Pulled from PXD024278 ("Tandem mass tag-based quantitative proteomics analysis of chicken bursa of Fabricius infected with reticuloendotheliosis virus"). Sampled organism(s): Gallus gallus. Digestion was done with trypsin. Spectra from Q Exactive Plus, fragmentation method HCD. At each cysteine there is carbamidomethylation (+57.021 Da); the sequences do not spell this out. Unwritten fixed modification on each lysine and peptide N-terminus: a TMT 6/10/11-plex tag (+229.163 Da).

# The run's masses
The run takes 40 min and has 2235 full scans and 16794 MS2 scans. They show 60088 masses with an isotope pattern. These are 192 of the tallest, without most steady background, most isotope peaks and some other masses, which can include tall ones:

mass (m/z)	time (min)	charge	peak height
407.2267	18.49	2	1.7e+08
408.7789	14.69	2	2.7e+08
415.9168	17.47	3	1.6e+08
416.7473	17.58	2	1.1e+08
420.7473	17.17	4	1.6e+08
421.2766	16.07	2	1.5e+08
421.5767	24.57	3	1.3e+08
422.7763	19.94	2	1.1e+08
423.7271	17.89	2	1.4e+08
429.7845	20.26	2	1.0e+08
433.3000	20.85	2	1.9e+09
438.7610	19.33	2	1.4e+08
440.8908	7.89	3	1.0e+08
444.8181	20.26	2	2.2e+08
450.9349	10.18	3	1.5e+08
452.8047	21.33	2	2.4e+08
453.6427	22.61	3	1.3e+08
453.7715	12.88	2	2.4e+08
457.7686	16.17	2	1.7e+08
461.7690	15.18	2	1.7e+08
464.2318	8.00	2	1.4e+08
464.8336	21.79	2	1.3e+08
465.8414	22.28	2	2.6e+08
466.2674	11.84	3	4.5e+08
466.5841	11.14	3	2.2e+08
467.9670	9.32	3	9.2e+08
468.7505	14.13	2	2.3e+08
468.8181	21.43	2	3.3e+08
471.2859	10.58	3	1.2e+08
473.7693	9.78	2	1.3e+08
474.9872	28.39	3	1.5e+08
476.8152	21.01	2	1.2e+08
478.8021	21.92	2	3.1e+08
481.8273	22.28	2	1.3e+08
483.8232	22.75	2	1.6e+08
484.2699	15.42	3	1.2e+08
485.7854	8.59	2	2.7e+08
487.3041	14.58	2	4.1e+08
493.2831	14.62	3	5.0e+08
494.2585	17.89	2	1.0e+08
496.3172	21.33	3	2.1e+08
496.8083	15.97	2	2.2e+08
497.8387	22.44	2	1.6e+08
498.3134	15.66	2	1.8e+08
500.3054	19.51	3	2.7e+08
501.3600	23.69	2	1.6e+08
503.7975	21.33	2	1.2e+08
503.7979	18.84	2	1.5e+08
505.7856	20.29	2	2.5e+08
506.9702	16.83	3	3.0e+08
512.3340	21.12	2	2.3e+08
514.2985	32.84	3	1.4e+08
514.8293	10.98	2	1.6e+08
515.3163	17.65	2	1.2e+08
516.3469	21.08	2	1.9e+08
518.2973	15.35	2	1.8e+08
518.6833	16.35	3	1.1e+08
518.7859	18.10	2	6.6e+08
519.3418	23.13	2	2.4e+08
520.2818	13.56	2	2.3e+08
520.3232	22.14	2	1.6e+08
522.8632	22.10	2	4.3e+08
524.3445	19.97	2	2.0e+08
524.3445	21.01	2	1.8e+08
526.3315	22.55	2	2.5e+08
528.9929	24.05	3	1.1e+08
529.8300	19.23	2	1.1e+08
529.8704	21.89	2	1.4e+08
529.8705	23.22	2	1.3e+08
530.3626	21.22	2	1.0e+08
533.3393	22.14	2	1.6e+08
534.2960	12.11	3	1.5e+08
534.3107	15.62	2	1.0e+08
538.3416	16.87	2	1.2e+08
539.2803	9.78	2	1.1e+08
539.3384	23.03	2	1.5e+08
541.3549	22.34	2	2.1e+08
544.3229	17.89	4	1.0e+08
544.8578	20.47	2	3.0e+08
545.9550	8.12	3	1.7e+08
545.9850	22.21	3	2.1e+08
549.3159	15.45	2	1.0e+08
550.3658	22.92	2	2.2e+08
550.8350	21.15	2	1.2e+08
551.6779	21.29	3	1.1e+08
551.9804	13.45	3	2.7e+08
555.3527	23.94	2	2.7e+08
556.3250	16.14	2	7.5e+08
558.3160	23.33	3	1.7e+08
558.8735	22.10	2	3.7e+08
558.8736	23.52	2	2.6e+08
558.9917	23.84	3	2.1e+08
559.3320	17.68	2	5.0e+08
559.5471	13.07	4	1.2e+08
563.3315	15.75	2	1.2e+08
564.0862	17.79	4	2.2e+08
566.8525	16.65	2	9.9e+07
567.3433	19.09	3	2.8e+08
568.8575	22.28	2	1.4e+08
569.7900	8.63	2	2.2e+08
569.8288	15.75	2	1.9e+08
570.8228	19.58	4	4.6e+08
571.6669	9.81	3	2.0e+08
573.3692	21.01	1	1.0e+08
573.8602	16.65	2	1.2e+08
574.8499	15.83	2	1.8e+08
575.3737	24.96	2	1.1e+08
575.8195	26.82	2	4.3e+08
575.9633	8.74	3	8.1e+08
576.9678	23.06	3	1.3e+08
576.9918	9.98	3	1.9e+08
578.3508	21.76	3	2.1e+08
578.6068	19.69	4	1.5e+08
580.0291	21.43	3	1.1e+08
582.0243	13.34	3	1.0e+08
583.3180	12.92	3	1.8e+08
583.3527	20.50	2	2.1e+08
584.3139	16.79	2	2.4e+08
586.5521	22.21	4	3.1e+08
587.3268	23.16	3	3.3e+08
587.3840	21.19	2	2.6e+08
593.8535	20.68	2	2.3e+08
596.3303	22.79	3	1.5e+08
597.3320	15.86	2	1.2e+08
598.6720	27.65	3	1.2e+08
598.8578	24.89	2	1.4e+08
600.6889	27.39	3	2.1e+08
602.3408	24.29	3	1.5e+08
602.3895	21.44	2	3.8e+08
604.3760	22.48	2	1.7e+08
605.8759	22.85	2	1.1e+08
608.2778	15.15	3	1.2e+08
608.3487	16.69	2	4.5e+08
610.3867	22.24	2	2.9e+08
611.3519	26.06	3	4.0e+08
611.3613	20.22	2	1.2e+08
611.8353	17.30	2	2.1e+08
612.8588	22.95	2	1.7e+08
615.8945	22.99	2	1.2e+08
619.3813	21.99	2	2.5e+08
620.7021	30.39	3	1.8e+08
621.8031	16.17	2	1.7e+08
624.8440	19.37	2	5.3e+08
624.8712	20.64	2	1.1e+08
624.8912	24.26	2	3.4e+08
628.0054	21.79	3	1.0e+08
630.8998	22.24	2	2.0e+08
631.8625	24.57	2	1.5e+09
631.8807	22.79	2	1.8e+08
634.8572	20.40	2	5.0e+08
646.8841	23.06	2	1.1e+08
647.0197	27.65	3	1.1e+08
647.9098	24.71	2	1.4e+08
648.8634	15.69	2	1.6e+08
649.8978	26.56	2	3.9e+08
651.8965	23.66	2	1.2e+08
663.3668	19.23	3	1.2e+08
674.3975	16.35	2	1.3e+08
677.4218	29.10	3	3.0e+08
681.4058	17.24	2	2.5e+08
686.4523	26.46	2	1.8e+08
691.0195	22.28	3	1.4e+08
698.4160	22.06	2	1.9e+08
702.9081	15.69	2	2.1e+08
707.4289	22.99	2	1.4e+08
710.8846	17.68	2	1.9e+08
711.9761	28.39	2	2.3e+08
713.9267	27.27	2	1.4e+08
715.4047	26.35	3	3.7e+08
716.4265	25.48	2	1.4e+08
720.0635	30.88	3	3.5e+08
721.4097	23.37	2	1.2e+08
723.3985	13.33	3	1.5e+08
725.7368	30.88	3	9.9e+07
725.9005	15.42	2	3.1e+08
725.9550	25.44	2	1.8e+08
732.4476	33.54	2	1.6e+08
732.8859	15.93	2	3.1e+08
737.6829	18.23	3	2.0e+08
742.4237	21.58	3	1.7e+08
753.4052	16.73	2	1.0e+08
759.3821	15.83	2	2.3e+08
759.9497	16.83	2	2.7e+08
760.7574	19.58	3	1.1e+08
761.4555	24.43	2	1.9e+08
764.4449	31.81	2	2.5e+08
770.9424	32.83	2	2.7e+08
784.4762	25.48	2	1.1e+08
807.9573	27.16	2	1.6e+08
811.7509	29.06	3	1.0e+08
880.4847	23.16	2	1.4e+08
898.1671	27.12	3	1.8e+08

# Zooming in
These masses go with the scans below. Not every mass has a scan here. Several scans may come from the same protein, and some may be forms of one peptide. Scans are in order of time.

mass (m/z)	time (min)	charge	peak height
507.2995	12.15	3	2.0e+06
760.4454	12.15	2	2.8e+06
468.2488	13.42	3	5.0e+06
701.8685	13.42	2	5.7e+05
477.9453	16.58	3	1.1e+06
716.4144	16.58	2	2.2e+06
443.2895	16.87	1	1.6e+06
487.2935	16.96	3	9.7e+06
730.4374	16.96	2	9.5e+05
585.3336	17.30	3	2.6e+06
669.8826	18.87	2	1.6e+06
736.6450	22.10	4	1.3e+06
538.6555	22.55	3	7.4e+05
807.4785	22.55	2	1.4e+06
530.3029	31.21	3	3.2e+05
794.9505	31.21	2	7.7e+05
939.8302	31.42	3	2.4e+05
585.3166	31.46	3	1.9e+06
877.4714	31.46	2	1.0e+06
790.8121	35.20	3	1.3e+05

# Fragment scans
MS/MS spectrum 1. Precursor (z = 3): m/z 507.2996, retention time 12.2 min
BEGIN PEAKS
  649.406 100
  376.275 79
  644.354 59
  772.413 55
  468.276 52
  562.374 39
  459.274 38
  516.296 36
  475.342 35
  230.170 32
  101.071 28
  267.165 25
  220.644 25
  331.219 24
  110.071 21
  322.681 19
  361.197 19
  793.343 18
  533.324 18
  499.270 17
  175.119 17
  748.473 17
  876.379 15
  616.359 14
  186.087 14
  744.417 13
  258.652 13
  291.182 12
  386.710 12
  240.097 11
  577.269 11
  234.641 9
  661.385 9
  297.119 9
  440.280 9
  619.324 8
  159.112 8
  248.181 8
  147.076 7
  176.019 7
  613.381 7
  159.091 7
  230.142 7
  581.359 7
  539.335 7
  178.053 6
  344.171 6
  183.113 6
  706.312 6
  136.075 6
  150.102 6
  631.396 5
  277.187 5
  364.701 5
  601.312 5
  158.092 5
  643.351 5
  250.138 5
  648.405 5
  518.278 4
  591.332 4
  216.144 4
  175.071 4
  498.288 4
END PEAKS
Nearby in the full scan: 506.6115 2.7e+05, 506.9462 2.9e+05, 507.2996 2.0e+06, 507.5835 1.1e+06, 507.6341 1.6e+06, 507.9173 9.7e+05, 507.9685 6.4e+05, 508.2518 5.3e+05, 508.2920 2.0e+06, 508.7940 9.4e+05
Peptide call: TQGQQVSSVK
P(correct): 0.99
Not ruled out: none
From: Enhancer of mRNA-decapping protein 3 (EDC3, Q5ZLS2)
Annotated peaks: 376.275: y1+, 475.342: y2+, 562.374: y3+, 649.406: y4+, 748.473: y5+, 331.219: b1+, 459.274: b2+, 516.296: b3+, 644.354: b4+, 772.413: b5+, 631.396: y4-H2O+, 498.288: b3-H2O+, 499.270: b3-NH3+, 616.359: a4+, 744.417: a5+, 147.076: int SS-CO, 158.092: int QG-CO, 175.071: int SS, 186.087: int QG, 101.071: immonium Q, 230.170: intact tag

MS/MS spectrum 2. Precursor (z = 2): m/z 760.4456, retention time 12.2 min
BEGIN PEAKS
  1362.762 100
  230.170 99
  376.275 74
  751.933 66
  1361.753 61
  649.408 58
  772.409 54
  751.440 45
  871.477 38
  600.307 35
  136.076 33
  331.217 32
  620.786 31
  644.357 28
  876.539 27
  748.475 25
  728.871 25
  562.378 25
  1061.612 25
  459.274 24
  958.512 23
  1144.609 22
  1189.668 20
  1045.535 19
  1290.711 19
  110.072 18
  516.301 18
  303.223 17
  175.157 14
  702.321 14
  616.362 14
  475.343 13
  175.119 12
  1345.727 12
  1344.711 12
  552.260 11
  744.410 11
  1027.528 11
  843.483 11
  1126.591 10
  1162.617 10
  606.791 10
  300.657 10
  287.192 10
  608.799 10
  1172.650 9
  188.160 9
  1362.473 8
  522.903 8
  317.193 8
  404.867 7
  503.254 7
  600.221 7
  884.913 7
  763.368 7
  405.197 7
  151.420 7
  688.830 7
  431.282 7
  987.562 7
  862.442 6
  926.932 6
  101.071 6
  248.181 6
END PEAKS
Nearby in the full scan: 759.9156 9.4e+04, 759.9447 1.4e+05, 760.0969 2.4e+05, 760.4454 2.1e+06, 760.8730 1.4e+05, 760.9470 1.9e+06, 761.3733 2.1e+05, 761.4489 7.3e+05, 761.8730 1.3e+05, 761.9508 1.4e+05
Same neutral mass as scan 1, in a different charge state and at about the same time. The peaks in common include that scan's b3+, b4+, b5+, y1+, y2+, y3+, y4+ and y5+.
Peptide call: TQGQQVSSVK
P(correct): 0.99
Not ruled out: none
From: Enhancer of mRNA-decapping protein 3 (EDC3, Q5ZLS2)
Annotated peaks: 376.275: y1+, 475.343: y2+, 562.378: y3+, 649.408: y4+, 748.475: y5+, 876.539: y6+, 1061.612: y8+, 1189.668: y9+, 331.217: b1+, 459.274: b2+, 516.301: b3+, 644.357: b4+, 772.409: b5+, 871.477: b6+, 958.512: b7+, 1045.535: b8+, 1144.609: b9+, 987.562: y7-NH3+, 1172.650: y9-NH3+, 1027.528: b8-H2O+, 1126.591: b9-H2O+, 303.223: a1+, 431.282: a2+, 616.362: a4+, 843.483: a6+, 751.440: parent-H2O++, 751.933: parent-NH3++, 101.071: immonium Q, 230.170: intact tag

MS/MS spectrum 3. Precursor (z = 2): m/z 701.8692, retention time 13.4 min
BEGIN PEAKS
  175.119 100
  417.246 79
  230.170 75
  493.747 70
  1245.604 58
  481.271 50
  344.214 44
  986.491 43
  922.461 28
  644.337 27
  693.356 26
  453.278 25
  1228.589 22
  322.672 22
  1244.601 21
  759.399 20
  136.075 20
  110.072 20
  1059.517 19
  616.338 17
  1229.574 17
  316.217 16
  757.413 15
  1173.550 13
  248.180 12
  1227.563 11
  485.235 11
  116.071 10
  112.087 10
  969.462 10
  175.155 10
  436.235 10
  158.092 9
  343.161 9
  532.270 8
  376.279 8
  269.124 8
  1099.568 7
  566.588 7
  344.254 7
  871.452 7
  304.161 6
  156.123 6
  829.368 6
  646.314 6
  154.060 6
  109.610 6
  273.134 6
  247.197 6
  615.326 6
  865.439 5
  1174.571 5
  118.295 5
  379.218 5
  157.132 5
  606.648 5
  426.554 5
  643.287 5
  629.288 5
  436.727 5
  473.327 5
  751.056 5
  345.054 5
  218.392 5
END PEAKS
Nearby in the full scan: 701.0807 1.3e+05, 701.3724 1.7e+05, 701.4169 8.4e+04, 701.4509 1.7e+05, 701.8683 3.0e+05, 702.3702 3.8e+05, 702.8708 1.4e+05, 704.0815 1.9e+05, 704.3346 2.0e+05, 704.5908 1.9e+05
Peptide call: NHYLNDIER
P(correct): 0.99
Not ruled out: none
From: long-chain-fatty-acid--CoA ligase (ACSL4, A0A8V0YSN7)
Annotated peaks: 175.119: y1+, 304.161: y2+, 417.246: y3+, 532.270: y4+, 646.314: y5+, 759.399: y6+, 922.461: y7+, 1059.517: y8+, 344.214: b1+, 481.271: b2+, 644.337: b3+, 757.413: b4+, 379.218: b4++, 871.452: b5+, 436.235: b5++, 986.491: b6+, 493.747: b6++, 1099.568: b7+, 158.092: y1-NH3+, 629.288: y5-NH3+, 969.462: b6-NH3+, 485.235: b6-NH3++, 316.217: a1+, 453.278: a2+, 616.338: a3+, 693.356: parent-NH3++, 343.161: int LND, 110.072: immonium H, 112.087: immonium R-NH3, 136.075: immonium Y, 230.170: intact tag

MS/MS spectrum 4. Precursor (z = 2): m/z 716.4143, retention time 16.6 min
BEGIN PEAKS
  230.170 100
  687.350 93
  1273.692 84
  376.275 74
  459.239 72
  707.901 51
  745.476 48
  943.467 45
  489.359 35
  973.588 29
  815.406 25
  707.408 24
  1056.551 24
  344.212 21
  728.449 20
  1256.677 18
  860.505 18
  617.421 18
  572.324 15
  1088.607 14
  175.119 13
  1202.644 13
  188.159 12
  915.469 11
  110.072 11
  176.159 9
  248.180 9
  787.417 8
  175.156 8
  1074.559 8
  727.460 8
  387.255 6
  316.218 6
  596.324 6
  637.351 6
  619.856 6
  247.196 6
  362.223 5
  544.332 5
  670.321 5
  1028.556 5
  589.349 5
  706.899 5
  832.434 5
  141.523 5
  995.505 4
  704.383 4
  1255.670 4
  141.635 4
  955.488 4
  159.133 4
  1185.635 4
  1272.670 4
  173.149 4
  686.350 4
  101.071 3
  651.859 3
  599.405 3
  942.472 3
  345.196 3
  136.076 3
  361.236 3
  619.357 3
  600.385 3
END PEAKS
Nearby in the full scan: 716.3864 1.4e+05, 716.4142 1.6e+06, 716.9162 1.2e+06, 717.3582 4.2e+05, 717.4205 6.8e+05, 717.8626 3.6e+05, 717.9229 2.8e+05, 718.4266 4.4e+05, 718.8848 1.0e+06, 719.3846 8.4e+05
Peptide call: NDLN[+0.9840]QQIK
P(correct): 0.99
Not ruled out: none
From: EMILIN-2 (EMILIN2, A0A8V0X207)
Annotated peaks: 376.275: y1+, 489.359: y2+, 617.421: y3+, 745.476: y4+, 860.505: y5+, 973.588: y6+, 1088.607: y7+, 344.212: b1+, 459.239: b2+, 572.324: b3+, 687.350: b4+, 815.406: b5+, 943.467: b6+, 1056.551: b7+, 599.405: y3-H2O+, 600.385: y3-NH3+, 727.460: y4-H2O+, 728.449: y4-NH3+, 670.321: b4-NH3+, 316.218: a1+, 544.332: a3+, 787.417: a5+, 915.469: a6+, 1028.556: a7+, 707.408: parent-H2O++, 707.901: parent-NH3++, 101.071: immonium Q, 230.170: intact tag

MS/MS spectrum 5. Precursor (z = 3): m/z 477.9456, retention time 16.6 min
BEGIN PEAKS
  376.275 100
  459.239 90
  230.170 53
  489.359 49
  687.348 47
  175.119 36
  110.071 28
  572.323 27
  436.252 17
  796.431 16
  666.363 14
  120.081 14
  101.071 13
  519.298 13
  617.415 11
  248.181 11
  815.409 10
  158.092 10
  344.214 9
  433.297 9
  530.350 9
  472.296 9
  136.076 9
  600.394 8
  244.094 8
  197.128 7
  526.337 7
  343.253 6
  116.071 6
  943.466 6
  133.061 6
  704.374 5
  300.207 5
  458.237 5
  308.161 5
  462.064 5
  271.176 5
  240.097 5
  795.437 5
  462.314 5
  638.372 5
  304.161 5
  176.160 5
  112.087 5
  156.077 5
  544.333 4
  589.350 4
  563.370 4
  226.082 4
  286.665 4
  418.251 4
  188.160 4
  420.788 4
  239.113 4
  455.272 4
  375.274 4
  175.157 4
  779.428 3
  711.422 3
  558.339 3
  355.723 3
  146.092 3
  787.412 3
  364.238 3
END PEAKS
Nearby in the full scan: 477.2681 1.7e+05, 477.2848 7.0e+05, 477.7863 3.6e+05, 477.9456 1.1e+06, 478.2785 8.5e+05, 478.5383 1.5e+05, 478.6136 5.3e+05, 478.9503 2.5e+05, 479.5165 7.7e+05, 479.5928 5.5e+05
The same neutral mass as scan 4, in a different charge state and at about the same time. Shared peaks include that scan's b2+, b3+, b4+, b5+, b6+, y1+, y2+ and y3+.
Peptide call: NDLN[+0.9840]QQIK
P(correct): 0.99
Not ruled out: none
From: EMILIN-2 (EMILIN2, A0A8V0X207)
Annotated peaks: 376.275: y1+, 489.359: y2+, 617.415: y3+, 344.214: b1+, 459.239: b2+, 572.323: b3+, 687.348: b4+, 815.409: b5+, 943.466: b6+, 600.394: y3-NH3+, 544.333: a3+, 787.412: a5+, 244.094: int N[+0.9840]Q, 101.071: immonium Q, 230.170: intact tag

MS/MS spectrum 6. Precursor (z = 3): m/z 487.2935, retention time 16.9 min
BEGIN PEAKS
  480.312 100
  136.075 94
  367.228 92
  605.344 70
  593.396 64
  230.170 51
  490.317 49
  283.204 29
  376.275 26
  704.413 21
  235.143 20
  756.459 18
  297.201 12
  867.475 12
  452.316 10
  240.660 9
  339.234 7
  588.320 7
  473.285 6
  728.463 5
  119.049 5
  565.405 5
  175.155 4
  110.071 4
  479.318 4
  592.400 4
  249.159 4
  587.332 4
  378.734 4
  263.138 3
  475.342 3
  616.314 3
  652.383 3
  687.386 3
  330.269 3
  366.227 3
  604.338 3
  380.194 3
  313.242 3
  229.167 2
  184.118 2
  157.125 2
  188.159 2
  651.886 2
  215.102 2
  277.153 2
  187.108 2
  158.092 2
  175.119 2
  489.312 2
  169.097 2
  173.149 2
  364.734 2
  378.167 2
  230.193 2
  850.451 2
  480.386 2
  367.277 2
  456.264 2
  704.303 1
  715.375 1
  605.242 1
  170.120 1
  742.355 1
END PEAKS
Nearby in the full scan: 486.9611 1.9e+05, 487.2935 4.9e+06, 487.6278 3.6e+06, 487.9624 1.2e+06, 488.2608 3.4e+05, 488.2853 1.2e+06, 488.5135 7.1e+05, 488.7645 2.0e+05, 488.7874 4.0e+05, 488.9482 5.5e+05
Peptide call: HIIYVDNK
P(correct): 0.99
Not ruled out: none
From: long-chain-fatty-acid--CoA ligase (ACSL4, A0A8V0YSN7)
Annotated peaks: 376.275: y1+, 490.317: y2+, 605.344: y3+, 704.413: y4+, 867.475: y5+, 367.228: b1+, 184.118: b1++, 480.312: b2+, 240.660: b2++, 593.396: b3+, 297.201: b3++, 756.459: b4+, 378.734: b4++, 587.332: y3-H2O+, 588.320: y3-NH3+, 687.386: y4-NH3+, 850.451: y5-NH3+, 339.234: a1+, 452.316: a2+, 565.405: a3+, 728.463: a4+, 187.108: int VD-CO, 215.102: int VD, 235.143: int YV-CO, 249.159: int IY-CO, 263.138: int YV, 277.153: int IY, 378.167: int YVD, 110.071: immonium H, 136.075: immonium Y, 230.170: intact tag

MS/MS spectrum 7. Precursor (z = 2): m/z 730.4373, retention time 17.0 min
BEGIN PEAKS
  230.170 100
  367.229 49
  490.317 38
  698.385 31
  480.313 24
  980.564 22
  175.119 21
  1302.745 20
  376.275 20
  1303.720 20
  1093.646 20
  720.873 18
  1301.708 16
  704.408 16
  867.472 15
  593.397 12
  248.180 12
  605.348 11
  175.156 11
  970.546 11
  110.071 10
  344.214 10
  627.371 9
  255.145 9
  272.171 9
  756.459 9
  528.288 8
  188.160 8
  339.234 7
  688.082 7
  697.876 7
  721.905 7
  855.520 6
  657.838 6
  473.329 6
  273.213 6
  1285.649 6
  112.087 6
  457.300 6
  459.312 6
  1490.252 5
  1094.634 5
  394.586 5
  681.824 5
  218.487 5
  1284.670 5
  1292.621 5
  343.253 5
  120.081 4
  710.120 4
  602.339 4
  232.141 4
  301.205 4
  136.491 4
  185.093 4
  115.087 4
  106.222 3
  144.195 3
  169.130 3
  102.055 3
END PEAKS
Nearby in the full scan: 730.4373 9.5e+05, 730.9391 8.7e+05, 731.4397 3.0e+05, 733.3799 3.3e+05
The same neutral mass as scan 6, in a different charge state and at about the same time. Shared peaks include that scan's b2+, b3+, b4+, y1+, y2+, y3+, y4+ and y5+.
Peptide call: HIIYVDNK
P(correct): 0.99
Not ruled out: none
From: long-chain-fatty-acid--CoA ligase (ACSL4, A0A8V0YSN7)
Annotated peaks: 376.275: y1+, 490.317: y2+, 605.348: y3+, 704.408: y4+, 867.472: y5+, 980.564: y6+, 1093.646: y7+, 367.229: b1+, 480.313: b2+, 593.397: b3+, 756.459: b4+, 855.520: b5+, 970.546: b6+, 339.234: a1+, 110.071: immonium H, 230.170: intact tag

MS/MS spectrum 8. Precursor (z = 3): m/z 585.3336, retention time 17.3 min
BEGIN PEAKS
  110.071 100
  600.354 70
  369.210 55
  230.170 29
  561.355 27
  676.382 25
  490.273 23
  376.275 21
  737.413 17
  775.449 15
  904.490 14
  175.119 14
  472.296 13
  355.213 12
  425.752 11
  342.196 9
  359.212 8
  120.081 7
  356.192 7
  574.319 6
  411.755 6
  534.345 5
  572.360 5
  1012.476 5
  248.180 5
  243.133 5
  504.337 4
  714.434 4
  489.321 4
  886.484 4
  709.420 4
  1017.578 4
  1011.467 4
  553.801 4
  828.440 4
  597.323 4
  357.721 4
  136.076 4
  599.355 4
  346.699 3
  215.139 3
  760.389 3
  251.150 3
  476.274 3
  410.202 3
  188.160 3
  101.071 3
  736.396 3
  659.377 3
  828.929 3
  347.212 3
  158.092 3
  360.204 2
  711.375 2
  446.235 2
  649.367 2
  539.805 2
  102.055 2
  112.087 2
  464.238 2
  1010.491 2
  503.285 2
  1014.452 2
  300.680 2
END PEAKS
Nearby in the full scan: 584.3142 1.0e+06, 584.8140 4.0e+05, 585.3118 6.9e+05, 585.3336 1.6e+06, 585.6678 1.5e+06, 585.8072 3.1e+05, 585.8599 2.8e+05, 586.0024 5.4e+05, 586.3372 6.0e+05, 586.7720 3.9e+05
Peptide call: ELQHLEVDGQK
P(correct): 0.99
Not ruled out: none
From: RNA cytosine-C(5)-methyltransferase NSUN2 (NSUN2, Q5ZLV4)
Annotated peaks: 376.275: y1+, 504.337: y2+, 561.355: y3+, 676.382: y4+, 775.449: y5+, 904.490: y6+, 1017.578: y7+, 359.212: b1+, 472.296: b2+, 600.354: b3+, 737.413: b4+, 369.210: b4++, 425.752: b5++, 490.273: b6++, 539.805: b7++, 597.323: b8++, 886.484: y6-H2O+, 360.204: b4-H2O++, 572.360: a3+, 709.420: a4+, 215.139: int LE-CO, 243.133: int LE, 251.150: int HL, 101.071: immonium Q, 102.055: immonium E, 110.071: immonium H, 230.170: intact tag

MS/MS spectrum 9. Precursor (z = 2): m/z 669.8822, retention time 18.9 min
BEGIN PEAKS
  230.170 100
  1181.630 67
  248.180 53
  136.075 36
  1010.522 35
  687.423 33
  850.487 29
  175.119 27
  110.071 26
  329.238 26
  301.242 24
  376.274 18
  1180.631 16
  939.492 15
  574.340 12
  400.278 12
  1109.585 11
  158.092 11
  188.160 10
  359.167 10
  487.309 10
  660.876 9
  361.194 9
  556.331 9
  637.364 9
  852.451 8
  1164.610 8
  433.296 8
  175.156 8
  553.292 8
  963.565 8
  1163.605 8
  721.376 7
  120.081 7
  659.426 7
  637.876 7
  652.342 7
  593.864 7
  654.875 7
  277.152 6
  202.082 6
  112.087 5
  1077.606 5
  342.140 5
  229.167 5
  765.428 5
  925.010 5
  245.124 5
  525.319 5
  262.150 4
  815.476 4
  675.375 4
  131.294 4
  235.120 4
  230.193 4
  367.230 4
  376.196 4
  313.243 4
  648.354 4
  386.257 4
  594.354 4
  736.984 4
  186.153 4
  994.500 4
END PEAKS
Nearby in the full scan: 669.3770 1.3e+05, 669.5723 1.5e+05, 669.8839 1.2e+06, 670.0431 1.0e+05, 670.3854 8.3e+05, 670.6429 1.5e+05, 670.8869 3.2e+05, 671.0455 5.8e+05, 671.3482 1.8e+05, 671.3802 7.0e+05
Peptide call: VASSIYINSR
P(correct): 0.99
Not ruled out: none
From: Olfactory marker protein (OMP, A0A8V0X8G8)
Annotated peaks: 175.119: y1+, 262.150: y2+, 376.196: y3+, 652.342: y5+, 765.428: y6+, 852.451: y7+, 939.492: y8+, 1010.522: y9+, 329.238: b1+, 400.278: b2+, 487.309: b3+, 574.340: b4+, 687.423: b5+, 850.487: b6+, 963.565: b7+, 1077.606: b8+, 158.092: y1-NH3+, 245.124: y2-NH3+, 359.167: y3-NH3+, 556.331: b4-H2O+, 301.242: a1+, 659.426: a5+, 660.876: parent-H2O++, 202.082: int NS, 277.152: int IY, 112.087: immonium R-NH3, 136.075: immonium Y, 230.170: intact tag

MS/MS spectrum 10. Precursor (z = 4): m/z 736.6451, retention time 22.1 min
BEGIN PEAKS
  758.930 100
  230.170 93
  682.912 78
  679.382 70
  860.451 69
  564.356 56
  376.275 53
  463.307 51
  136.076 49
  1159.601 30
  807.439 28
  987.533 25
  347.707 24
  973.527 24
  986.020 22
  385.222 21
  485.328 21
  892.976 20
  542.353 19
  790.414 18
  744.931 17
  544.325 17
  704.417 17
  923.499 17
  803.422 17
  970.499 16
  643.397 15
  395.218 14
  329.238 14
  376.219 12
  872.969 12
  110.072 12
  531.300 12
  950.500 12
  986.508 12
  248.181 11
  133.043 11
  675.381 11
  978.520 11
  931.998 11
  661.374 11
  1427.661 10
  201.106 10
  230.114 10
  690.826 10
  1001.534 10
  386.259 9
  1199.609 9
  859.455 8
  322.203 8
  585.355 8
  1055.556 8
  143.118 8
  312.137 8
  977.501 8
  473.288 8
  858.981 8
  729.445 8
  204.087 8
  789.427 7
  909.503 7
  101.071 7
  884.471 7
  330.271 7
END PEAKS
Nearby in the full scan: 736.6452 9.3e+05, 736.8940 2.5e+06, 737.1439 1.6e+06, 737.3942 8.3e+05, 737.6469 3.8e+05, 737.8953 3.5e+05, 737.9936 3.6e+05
Peptide call: VGVGTCGIADKPMTQYQDTSK
P(correct): 0.99
Not ruled out: none
From: Survival of motor neuron-related-splicing factor 30 (SMNDC1, E1BQK7)
Annotated peaks: 376.275: y1+, 463.307: y2+, 564.356: y3+, 679.382: y4+, 807.439: y5+, 970.499: y6+, 1199.609: y8+, 892.976: y11++, 950.500: y12++, 986.020: y13++, 329.238: b1+, 386.259: b2+, 485.328: b3+, 542.353: b4+, 643.397: b5+, 803.422: b6+, 860.451: b7+, 973.527: b8+, 1159.601: b10+, 758.930: b11++, 872.969: b13++, 923.499: b14++, 987.533: b15++, 661.374: y4-H2O+, 789.427: y5-H2O+, 790.414: y5-NH3+, 395.218: y5-H2O++, 884.471: y11-NH3++, 977.501: y13-NH3++, 978.520: b15-H2O++, 230.114: int TQ, 473.288: int DK, 544.325: int ADK, 101.071: immonium Q, 133.043: immonium C(cam), 136.076: immonium Y, 230.170: intact tag

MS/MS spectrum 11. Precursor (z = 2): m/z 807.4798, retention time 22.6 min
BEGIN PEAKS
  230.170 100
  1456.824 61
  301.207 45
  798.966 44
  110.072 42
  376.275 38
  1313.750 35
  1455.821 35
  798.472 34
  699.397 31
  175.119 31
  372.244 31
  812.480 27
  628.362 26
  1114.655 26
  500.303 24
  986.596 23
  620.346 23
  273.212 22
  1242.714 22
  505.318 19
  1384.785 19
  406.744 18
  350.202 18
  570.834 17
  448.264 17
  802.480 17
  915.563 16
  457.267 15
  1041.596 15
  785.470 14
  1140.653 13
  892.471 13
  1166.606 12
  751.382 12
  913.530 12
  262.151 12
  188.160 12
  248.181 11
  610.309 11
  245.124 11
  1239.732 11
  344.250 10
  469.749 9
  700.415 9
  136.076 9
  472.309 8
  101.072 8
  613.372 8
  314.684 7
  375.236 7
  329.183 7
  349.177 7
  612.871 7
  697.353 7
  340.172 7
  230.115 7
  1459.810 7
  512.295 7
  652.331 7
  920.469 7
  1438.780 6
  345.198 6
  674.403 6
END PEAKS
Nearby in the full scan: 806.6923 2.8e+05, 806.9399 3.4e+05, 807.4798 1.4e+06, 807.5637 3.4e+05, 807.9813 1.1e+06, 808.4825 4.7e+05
Peptide call: AAQQAITQVVISR
P(correct): 0.99
Not ruled out: none
From: Sidoreflexin (SFXN1, A0A8V0YEH8)
Annotated peaks: 175.119: y1+, 262.151: y2+, 375.236: y3+, 802.480: y7+, 915.563: y8+, 986.596: y9+, 1114.655: y10+, 1242.714: y11+, 1313.750: y12+, 301.207: b1+, 372.244: b2+, 500.303: b3+, 628.362: b4+, 699.397: b5+, 812.480: b6+, 913.530: b7+, 1041.596: b8+, 1140.653: b9+, 1239.732: b10+, 245.124: y2-NH3+, 273.212: a1+, 344.250: a2+, 472.309: a3+, 798.472: parent-H2O++, 798.966: parent-NH3++, 230.115: int TQ, 329.183: int TQV, 101.072: immonium Q, 230.170: intact tag

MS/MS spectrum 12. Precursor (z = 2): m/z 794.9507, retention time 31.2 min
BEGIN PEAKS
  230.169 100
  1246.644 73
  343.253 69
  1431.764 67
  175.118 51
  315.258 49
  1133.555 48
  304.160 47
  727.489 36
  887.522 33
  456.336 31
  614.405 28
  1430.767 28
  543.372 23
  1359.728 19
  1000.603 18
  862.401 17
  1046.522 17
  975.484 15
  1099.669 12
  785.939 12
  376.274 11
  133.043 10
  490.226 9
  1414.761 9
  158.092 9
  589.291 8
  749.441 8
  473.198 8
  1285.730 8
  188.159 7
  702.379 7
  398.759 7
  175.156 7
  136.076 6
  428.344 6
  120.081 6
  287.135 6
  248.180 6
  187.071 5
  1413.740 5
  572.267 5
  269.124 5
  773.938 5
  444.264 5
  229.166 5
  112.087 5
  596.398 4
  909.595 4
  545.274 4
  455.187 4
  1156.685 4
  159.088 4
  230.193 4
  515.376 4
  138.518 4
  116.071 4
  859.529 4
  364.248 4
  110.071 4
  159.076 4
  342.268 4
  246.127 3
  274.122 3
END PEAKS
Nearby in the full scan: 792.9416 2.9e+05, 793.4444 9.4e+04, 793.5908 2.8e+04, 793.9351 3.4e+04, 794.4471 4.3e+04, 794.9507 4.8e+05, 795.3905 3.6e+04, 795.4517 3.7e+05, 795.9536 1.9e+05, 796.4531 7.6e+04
Peptide call: ILSAICIVGEER
P(correct): 0.99
Not ruled out: none
From: Diaphanous related formin 2 (DIAPH2, A0A8V0Z4F8)
Annotated peaks: 175.118: y1+, 304.160: y2+, 490.226: y4+, 589.291: y5+, 702.379: y6+, 862.401: y7+, 975.484: y8+, 1046.522: y9+, 1133.555: y10+, 1246.644: y11+, 343.253: b1+, 456.336: b2+, 543.372: b3+, 614.405: b4+, 727.489: b5+, 887.522: b6+, 1000.603: b7+, 1099.669: b8+, 1156.685: b9+, 1285.730: b10+, 1414.761: b11+, 158.092: y1-NH3+, 287.135: y2-NH3+, 473.198: y4-NH3+, 572.267: y5-NH3+, 596.398: b4-H2O+, 315.258: a1+, 428.344: a2+, 515.376: a3+, 859.529: a6+, 785.939: parent-H2O++, 159.076: int SA, 187.071: int GE, 246.127: int IC-CO, 274.122: int IC, 112.087: immonium R-NH3, 133.043: immonium C(cam), 230.169: intact tag

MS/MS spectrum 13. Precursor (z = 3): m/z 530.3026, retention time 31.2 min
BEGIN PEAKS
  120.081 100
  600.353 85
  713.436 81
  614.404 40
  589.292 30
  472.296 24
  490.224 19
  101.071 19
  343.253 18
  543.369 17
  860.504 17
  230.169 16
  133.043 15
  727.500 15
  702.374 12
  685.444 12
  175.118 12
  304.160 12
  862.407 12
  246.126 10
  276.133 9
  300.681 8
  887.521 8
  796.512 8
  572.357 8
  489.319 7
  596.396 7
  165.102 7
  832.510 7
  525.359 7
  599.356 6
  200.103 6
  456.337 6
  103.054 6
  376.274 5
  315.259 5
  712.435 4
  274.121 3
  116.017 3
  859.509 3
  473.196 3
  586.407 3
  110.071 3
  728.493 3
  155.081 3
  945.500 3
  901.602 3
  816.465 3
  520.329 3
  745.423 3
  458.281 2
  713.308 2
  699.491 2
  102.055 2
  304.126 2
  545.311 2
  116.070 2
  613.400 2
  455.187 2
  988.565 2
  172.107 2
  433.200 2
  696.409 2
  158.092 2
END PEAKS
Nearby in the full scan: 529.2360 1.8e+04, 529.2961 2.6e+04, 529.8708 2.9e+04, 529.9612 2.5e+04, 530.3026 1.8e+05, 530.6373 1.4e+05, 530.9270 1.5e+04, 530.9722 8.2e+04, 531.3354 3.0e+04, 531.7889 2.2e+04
Same neutral mass as scan 12, in a different charge state and at about the same time. The peaks in common include that scan's b4+, b6+, y1+, y2+, y4+, y5+, y6+ and y7+.
Peptide call: ILSAICIVGEER
P(correct): 0.99
Not ruled out: none
From: Diaphanous related formin 2 (DIAPH2, A0A8V0Z4F8)
Annotated peaks: 175.118: y1+, 304.160: y2+, 433.200: y3+, 490.224: y4+, 589.292: y5+, 702.374: y6+, 862.407: y7+, 343.253: b1+, 456.337: b2+, 543.369: b3+, 614.404: b4+, 887.521: b6+, 158.092: y1-NH3+, 473.196: y4-NH3+, 525.359: b3-H2O+, 596.396: b4-H2O+, 315.259: a1+, 586.407: a4+, 102.055: immonium E, 133.043: immonium C(cam), 230.169: intact tag

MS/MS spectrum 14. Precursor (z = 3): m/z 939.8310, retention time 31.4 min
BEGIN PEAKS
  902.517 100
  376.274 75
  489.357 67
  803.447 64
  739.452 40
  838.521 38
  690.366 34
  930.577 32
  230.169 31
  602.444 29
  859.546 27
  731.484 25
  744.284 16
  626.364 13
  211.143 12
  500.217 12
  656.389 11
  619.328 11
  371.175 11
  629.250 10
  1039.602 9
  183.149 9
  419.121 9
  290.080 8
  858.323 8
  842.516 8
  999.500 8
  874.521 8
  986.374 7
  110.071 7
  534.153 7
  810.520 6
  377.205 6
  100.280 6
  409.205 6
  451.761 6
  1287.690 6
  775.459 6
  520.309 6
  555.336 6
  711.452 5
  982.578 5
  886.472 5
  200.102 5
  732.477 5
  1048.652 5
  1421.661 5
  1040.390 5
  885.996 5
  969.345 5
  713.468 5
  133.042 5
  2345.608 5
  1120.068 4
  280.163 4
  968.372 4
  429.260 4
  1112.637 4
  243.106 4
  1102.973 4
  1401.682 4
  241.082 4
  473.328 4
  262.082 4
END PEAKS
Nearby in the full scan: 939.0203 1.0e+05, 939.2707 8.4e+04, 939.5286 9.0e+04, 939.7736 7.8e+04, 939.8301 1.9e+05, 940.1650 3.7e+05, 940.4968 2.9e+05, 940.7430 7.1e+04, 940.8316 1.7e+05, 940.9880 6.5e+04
Peptide call: M[+15.9949]LEALVPLCEEDNQAQEIIK
P(correct): 0.99
Not ruled out: none
From: Inositol 1,4,5-triphosphate receptor associated 2 (IRAG2, A0A8V0YPA0)
Annotated peaks: 376.274: y1+, 489.357: y2+, 602.444: y3+, 731.484: y4+, 859.546: y5+, 930.577: y6+, 1287.690: y9+, 377.205: b1+, 619.328: b3+, 690.366: b4+, 803.447: b5+, 902.517: b6+, 713.468: y4-H2O+, 842.516: y5-NH3+, 999.500: y15-NH3++, 626.364: b4-CH4SO+, 739.452: b5-CH4SO+, 838.521: b6-CH4SO+, 1048.652: b8-CH4SO+, 775.459: a5+, 874.521: a6+, 183.149: int PL-CO, 200.102: int QA, 211.143: int PL, 243.106: int NQ, 262.082: int CE-CO, 290.080: int CE, 371.175: int PLC, 419.121: int CEE, 500.217: int PLCE, 744.284: int PLCEED, 133.042: immonium C(cam), 230.169: intact tag

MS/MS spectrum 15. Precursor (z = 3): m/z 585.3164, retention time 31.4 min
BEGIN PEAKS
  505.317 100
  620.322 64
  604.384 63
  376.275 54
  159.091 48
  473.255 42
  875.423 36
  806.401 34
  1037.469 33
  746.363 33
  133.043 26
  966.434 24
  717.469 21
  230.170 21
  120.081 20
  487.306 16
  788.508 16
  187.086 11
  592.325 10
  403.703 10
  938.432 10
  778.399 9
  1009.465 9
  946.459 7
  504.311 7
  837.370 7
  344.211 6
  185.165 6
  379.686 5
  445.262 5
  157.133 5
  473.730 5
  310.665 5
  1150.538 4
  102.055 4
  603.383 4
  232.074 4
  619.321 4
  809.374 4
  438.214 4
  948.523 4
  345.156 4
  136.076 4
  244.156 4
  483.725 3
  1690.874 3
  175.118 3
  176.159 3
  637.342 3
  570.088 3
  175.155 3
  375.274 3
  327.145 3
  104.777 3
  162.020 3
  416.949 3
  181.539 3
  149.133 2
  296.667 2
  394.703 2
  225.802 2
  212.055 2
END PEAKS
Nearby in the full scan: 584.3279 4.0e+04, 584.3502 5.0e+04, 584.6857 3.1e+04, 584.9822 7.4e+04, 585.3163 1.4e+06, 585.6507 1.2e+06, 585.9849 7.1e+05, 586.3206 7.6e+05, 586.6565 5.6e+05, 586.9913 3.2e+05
Peptide call: NEFWCALVEK
P(correct): 0.99
Not ruled out: none
From: Olfactory marker protein (OMP, A0A8V0X8G8)
Annotated peaks: 376.275: y1+, 505.317: y2+, 604.384: y3+, 717.469: y4+, 788.508: y5+, 344.211: b1+, 473.255: b2+, 620.322: b3+, 806.401: b4+, 966.434: b5+, 1037.469: b6+, 487.306: y2-H2O+, 244.156: y2-H2O++, 445.262: a2+, 592.325: a3+, 938.432: a5+, 232.074: int CA, 345.156: int CAL, 102.055: immonium E, 120.081: immonium F, 133.043: immonium C(cam), 159.091: immonium W, 230.170: intact tag

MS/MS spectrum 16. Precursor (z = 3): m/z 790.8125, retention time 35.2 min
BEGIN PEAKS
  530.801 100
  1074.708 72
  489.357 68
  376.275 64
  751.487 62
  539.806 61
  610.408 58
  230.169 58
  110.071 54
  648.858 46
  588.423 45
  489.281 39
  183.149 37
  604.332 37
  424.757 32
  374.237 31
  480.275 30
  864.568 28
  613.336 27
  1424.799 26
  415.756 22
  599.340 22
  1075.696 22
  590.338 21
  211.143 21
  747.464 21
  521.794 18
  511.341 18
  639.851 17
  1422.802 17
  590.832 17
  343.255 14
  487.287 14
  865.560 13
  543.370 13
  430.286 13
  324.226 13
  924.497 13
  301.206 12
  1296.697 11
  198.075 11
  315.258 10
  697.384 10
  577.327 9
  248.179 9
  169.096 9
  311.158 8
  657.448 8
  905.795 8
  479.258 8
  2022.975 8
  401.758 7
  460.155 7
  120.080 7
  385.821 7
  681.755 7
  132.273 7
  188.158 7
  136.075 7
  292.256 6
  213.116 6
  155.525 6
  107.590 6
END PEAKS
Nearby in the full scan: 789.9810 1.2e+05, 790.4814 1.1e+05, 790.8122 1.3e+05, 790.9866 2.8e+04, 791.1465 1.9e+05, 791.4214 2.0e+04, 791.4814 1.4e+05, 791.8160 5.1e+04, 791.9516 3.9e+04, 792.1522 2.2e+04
Peptide call: APIVHTETFAPILYVLK
P(correct): 0.99
Not ruled out: none
From: Alpha-aminoadipic semialdehyde dehydrogenase (ALDH7A1, A0A8V0X4A6)
Annotated peaks: 376.275: y1+, 489.357: y2+, 588.423: y3+, 751.487: y4+, 864.568: y5+, 1074.708: y7+, 301.206: b1+, 511.341: b3+, 610.408: b4+, 747.464: b5+, 374.237: b5++, 424.757: b6++, 489.281: b7++, 539.806: b8++, 613.336: b9++, 1296.697: b10+, 648.858: b10++, 697.384: b11++, 415.756: b6-H2O++, 480.275: b7-H2O++, 530.801: b8-H2O++, 604.332: b9-H2O++, 639.851: b10-H2O++, 169.096: int AP, 183.149: int PI-CO, 211.143: int PI, 324.226: int PIL, 487.287: int PILY, 110.071: immonium H, 120.080: immonium F, 136.075: immonium Y, 230.169: intact tag

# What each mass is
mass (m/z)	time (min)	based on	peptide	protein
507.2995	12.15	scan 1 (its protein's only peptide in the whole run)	TQGQQVSSVK	EDC3 (rests on one peptide)
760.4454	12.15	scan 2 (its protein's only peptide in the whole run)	TQGQQVSSVK	EDC3 (rests on one peptide)
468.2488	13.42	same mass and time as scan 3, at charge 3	NHYLNDIER	ACSL4
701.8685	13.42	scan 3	NHYLNDIER	ACSL4
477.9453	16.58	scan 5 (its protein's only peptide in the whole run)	NDLN[+0.9840]QQIK	EMILIN2 (rests on one peptide)
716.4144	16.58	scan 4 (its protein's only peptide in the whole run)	NDLN[+0.9840]QQIK	EMILIN2 (rests on one peptide)
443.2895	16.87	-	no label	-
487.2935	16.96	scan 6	HIIYVDNK	ACSL4
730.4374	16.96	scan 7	HIIYVDNK	ACSL4
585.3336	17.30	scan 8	ELQHLEVDGQK	NSUN2
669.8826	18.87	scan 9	VASSIYINSR	OMP
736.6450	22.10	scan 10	VGVGTCGIADKPMTQYQDTSK	SMNDC1
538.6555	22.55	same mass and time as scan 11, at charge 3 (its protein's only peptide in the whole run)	AAQQAITQVVISR	SFXN1 (rests on one peptide)
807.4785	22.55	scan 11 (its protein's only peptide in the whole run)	AAQQAITQVVISR	SFXN1 (rests on one peptide)
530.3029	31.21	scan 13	ILSAICIVGEER	DIAPH2
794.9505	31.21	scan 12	ILSAICIVGEER	DIAPH2
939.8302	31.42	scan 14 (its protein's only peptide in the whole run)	M[+15.9949]LEALVPLCEEDNQAQEIIK	IRAG2 (rests on one peptide)
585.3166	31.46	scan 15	NEFWCALVEK	OMP
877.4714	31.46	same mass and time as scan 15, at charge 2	NEFWCALVEK	OMP
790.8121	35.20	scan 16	APIVHTETFAPILYVLK	ALDH7A1

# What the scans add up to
- Scans 3, 6 and 7: 2 peptides of long-chain-fatty-acid--CoA ligase (ACSL4, A0A8V0YSN7). These scans cover residues 224-231 and 698-706 of its 711 residues.
- Scans 9 and 15: 2 peptides of Olfactory marker protein (OMP, A0A8V0X8G8). These scans cover residues 155-164 and 445-454 of its 634 residues.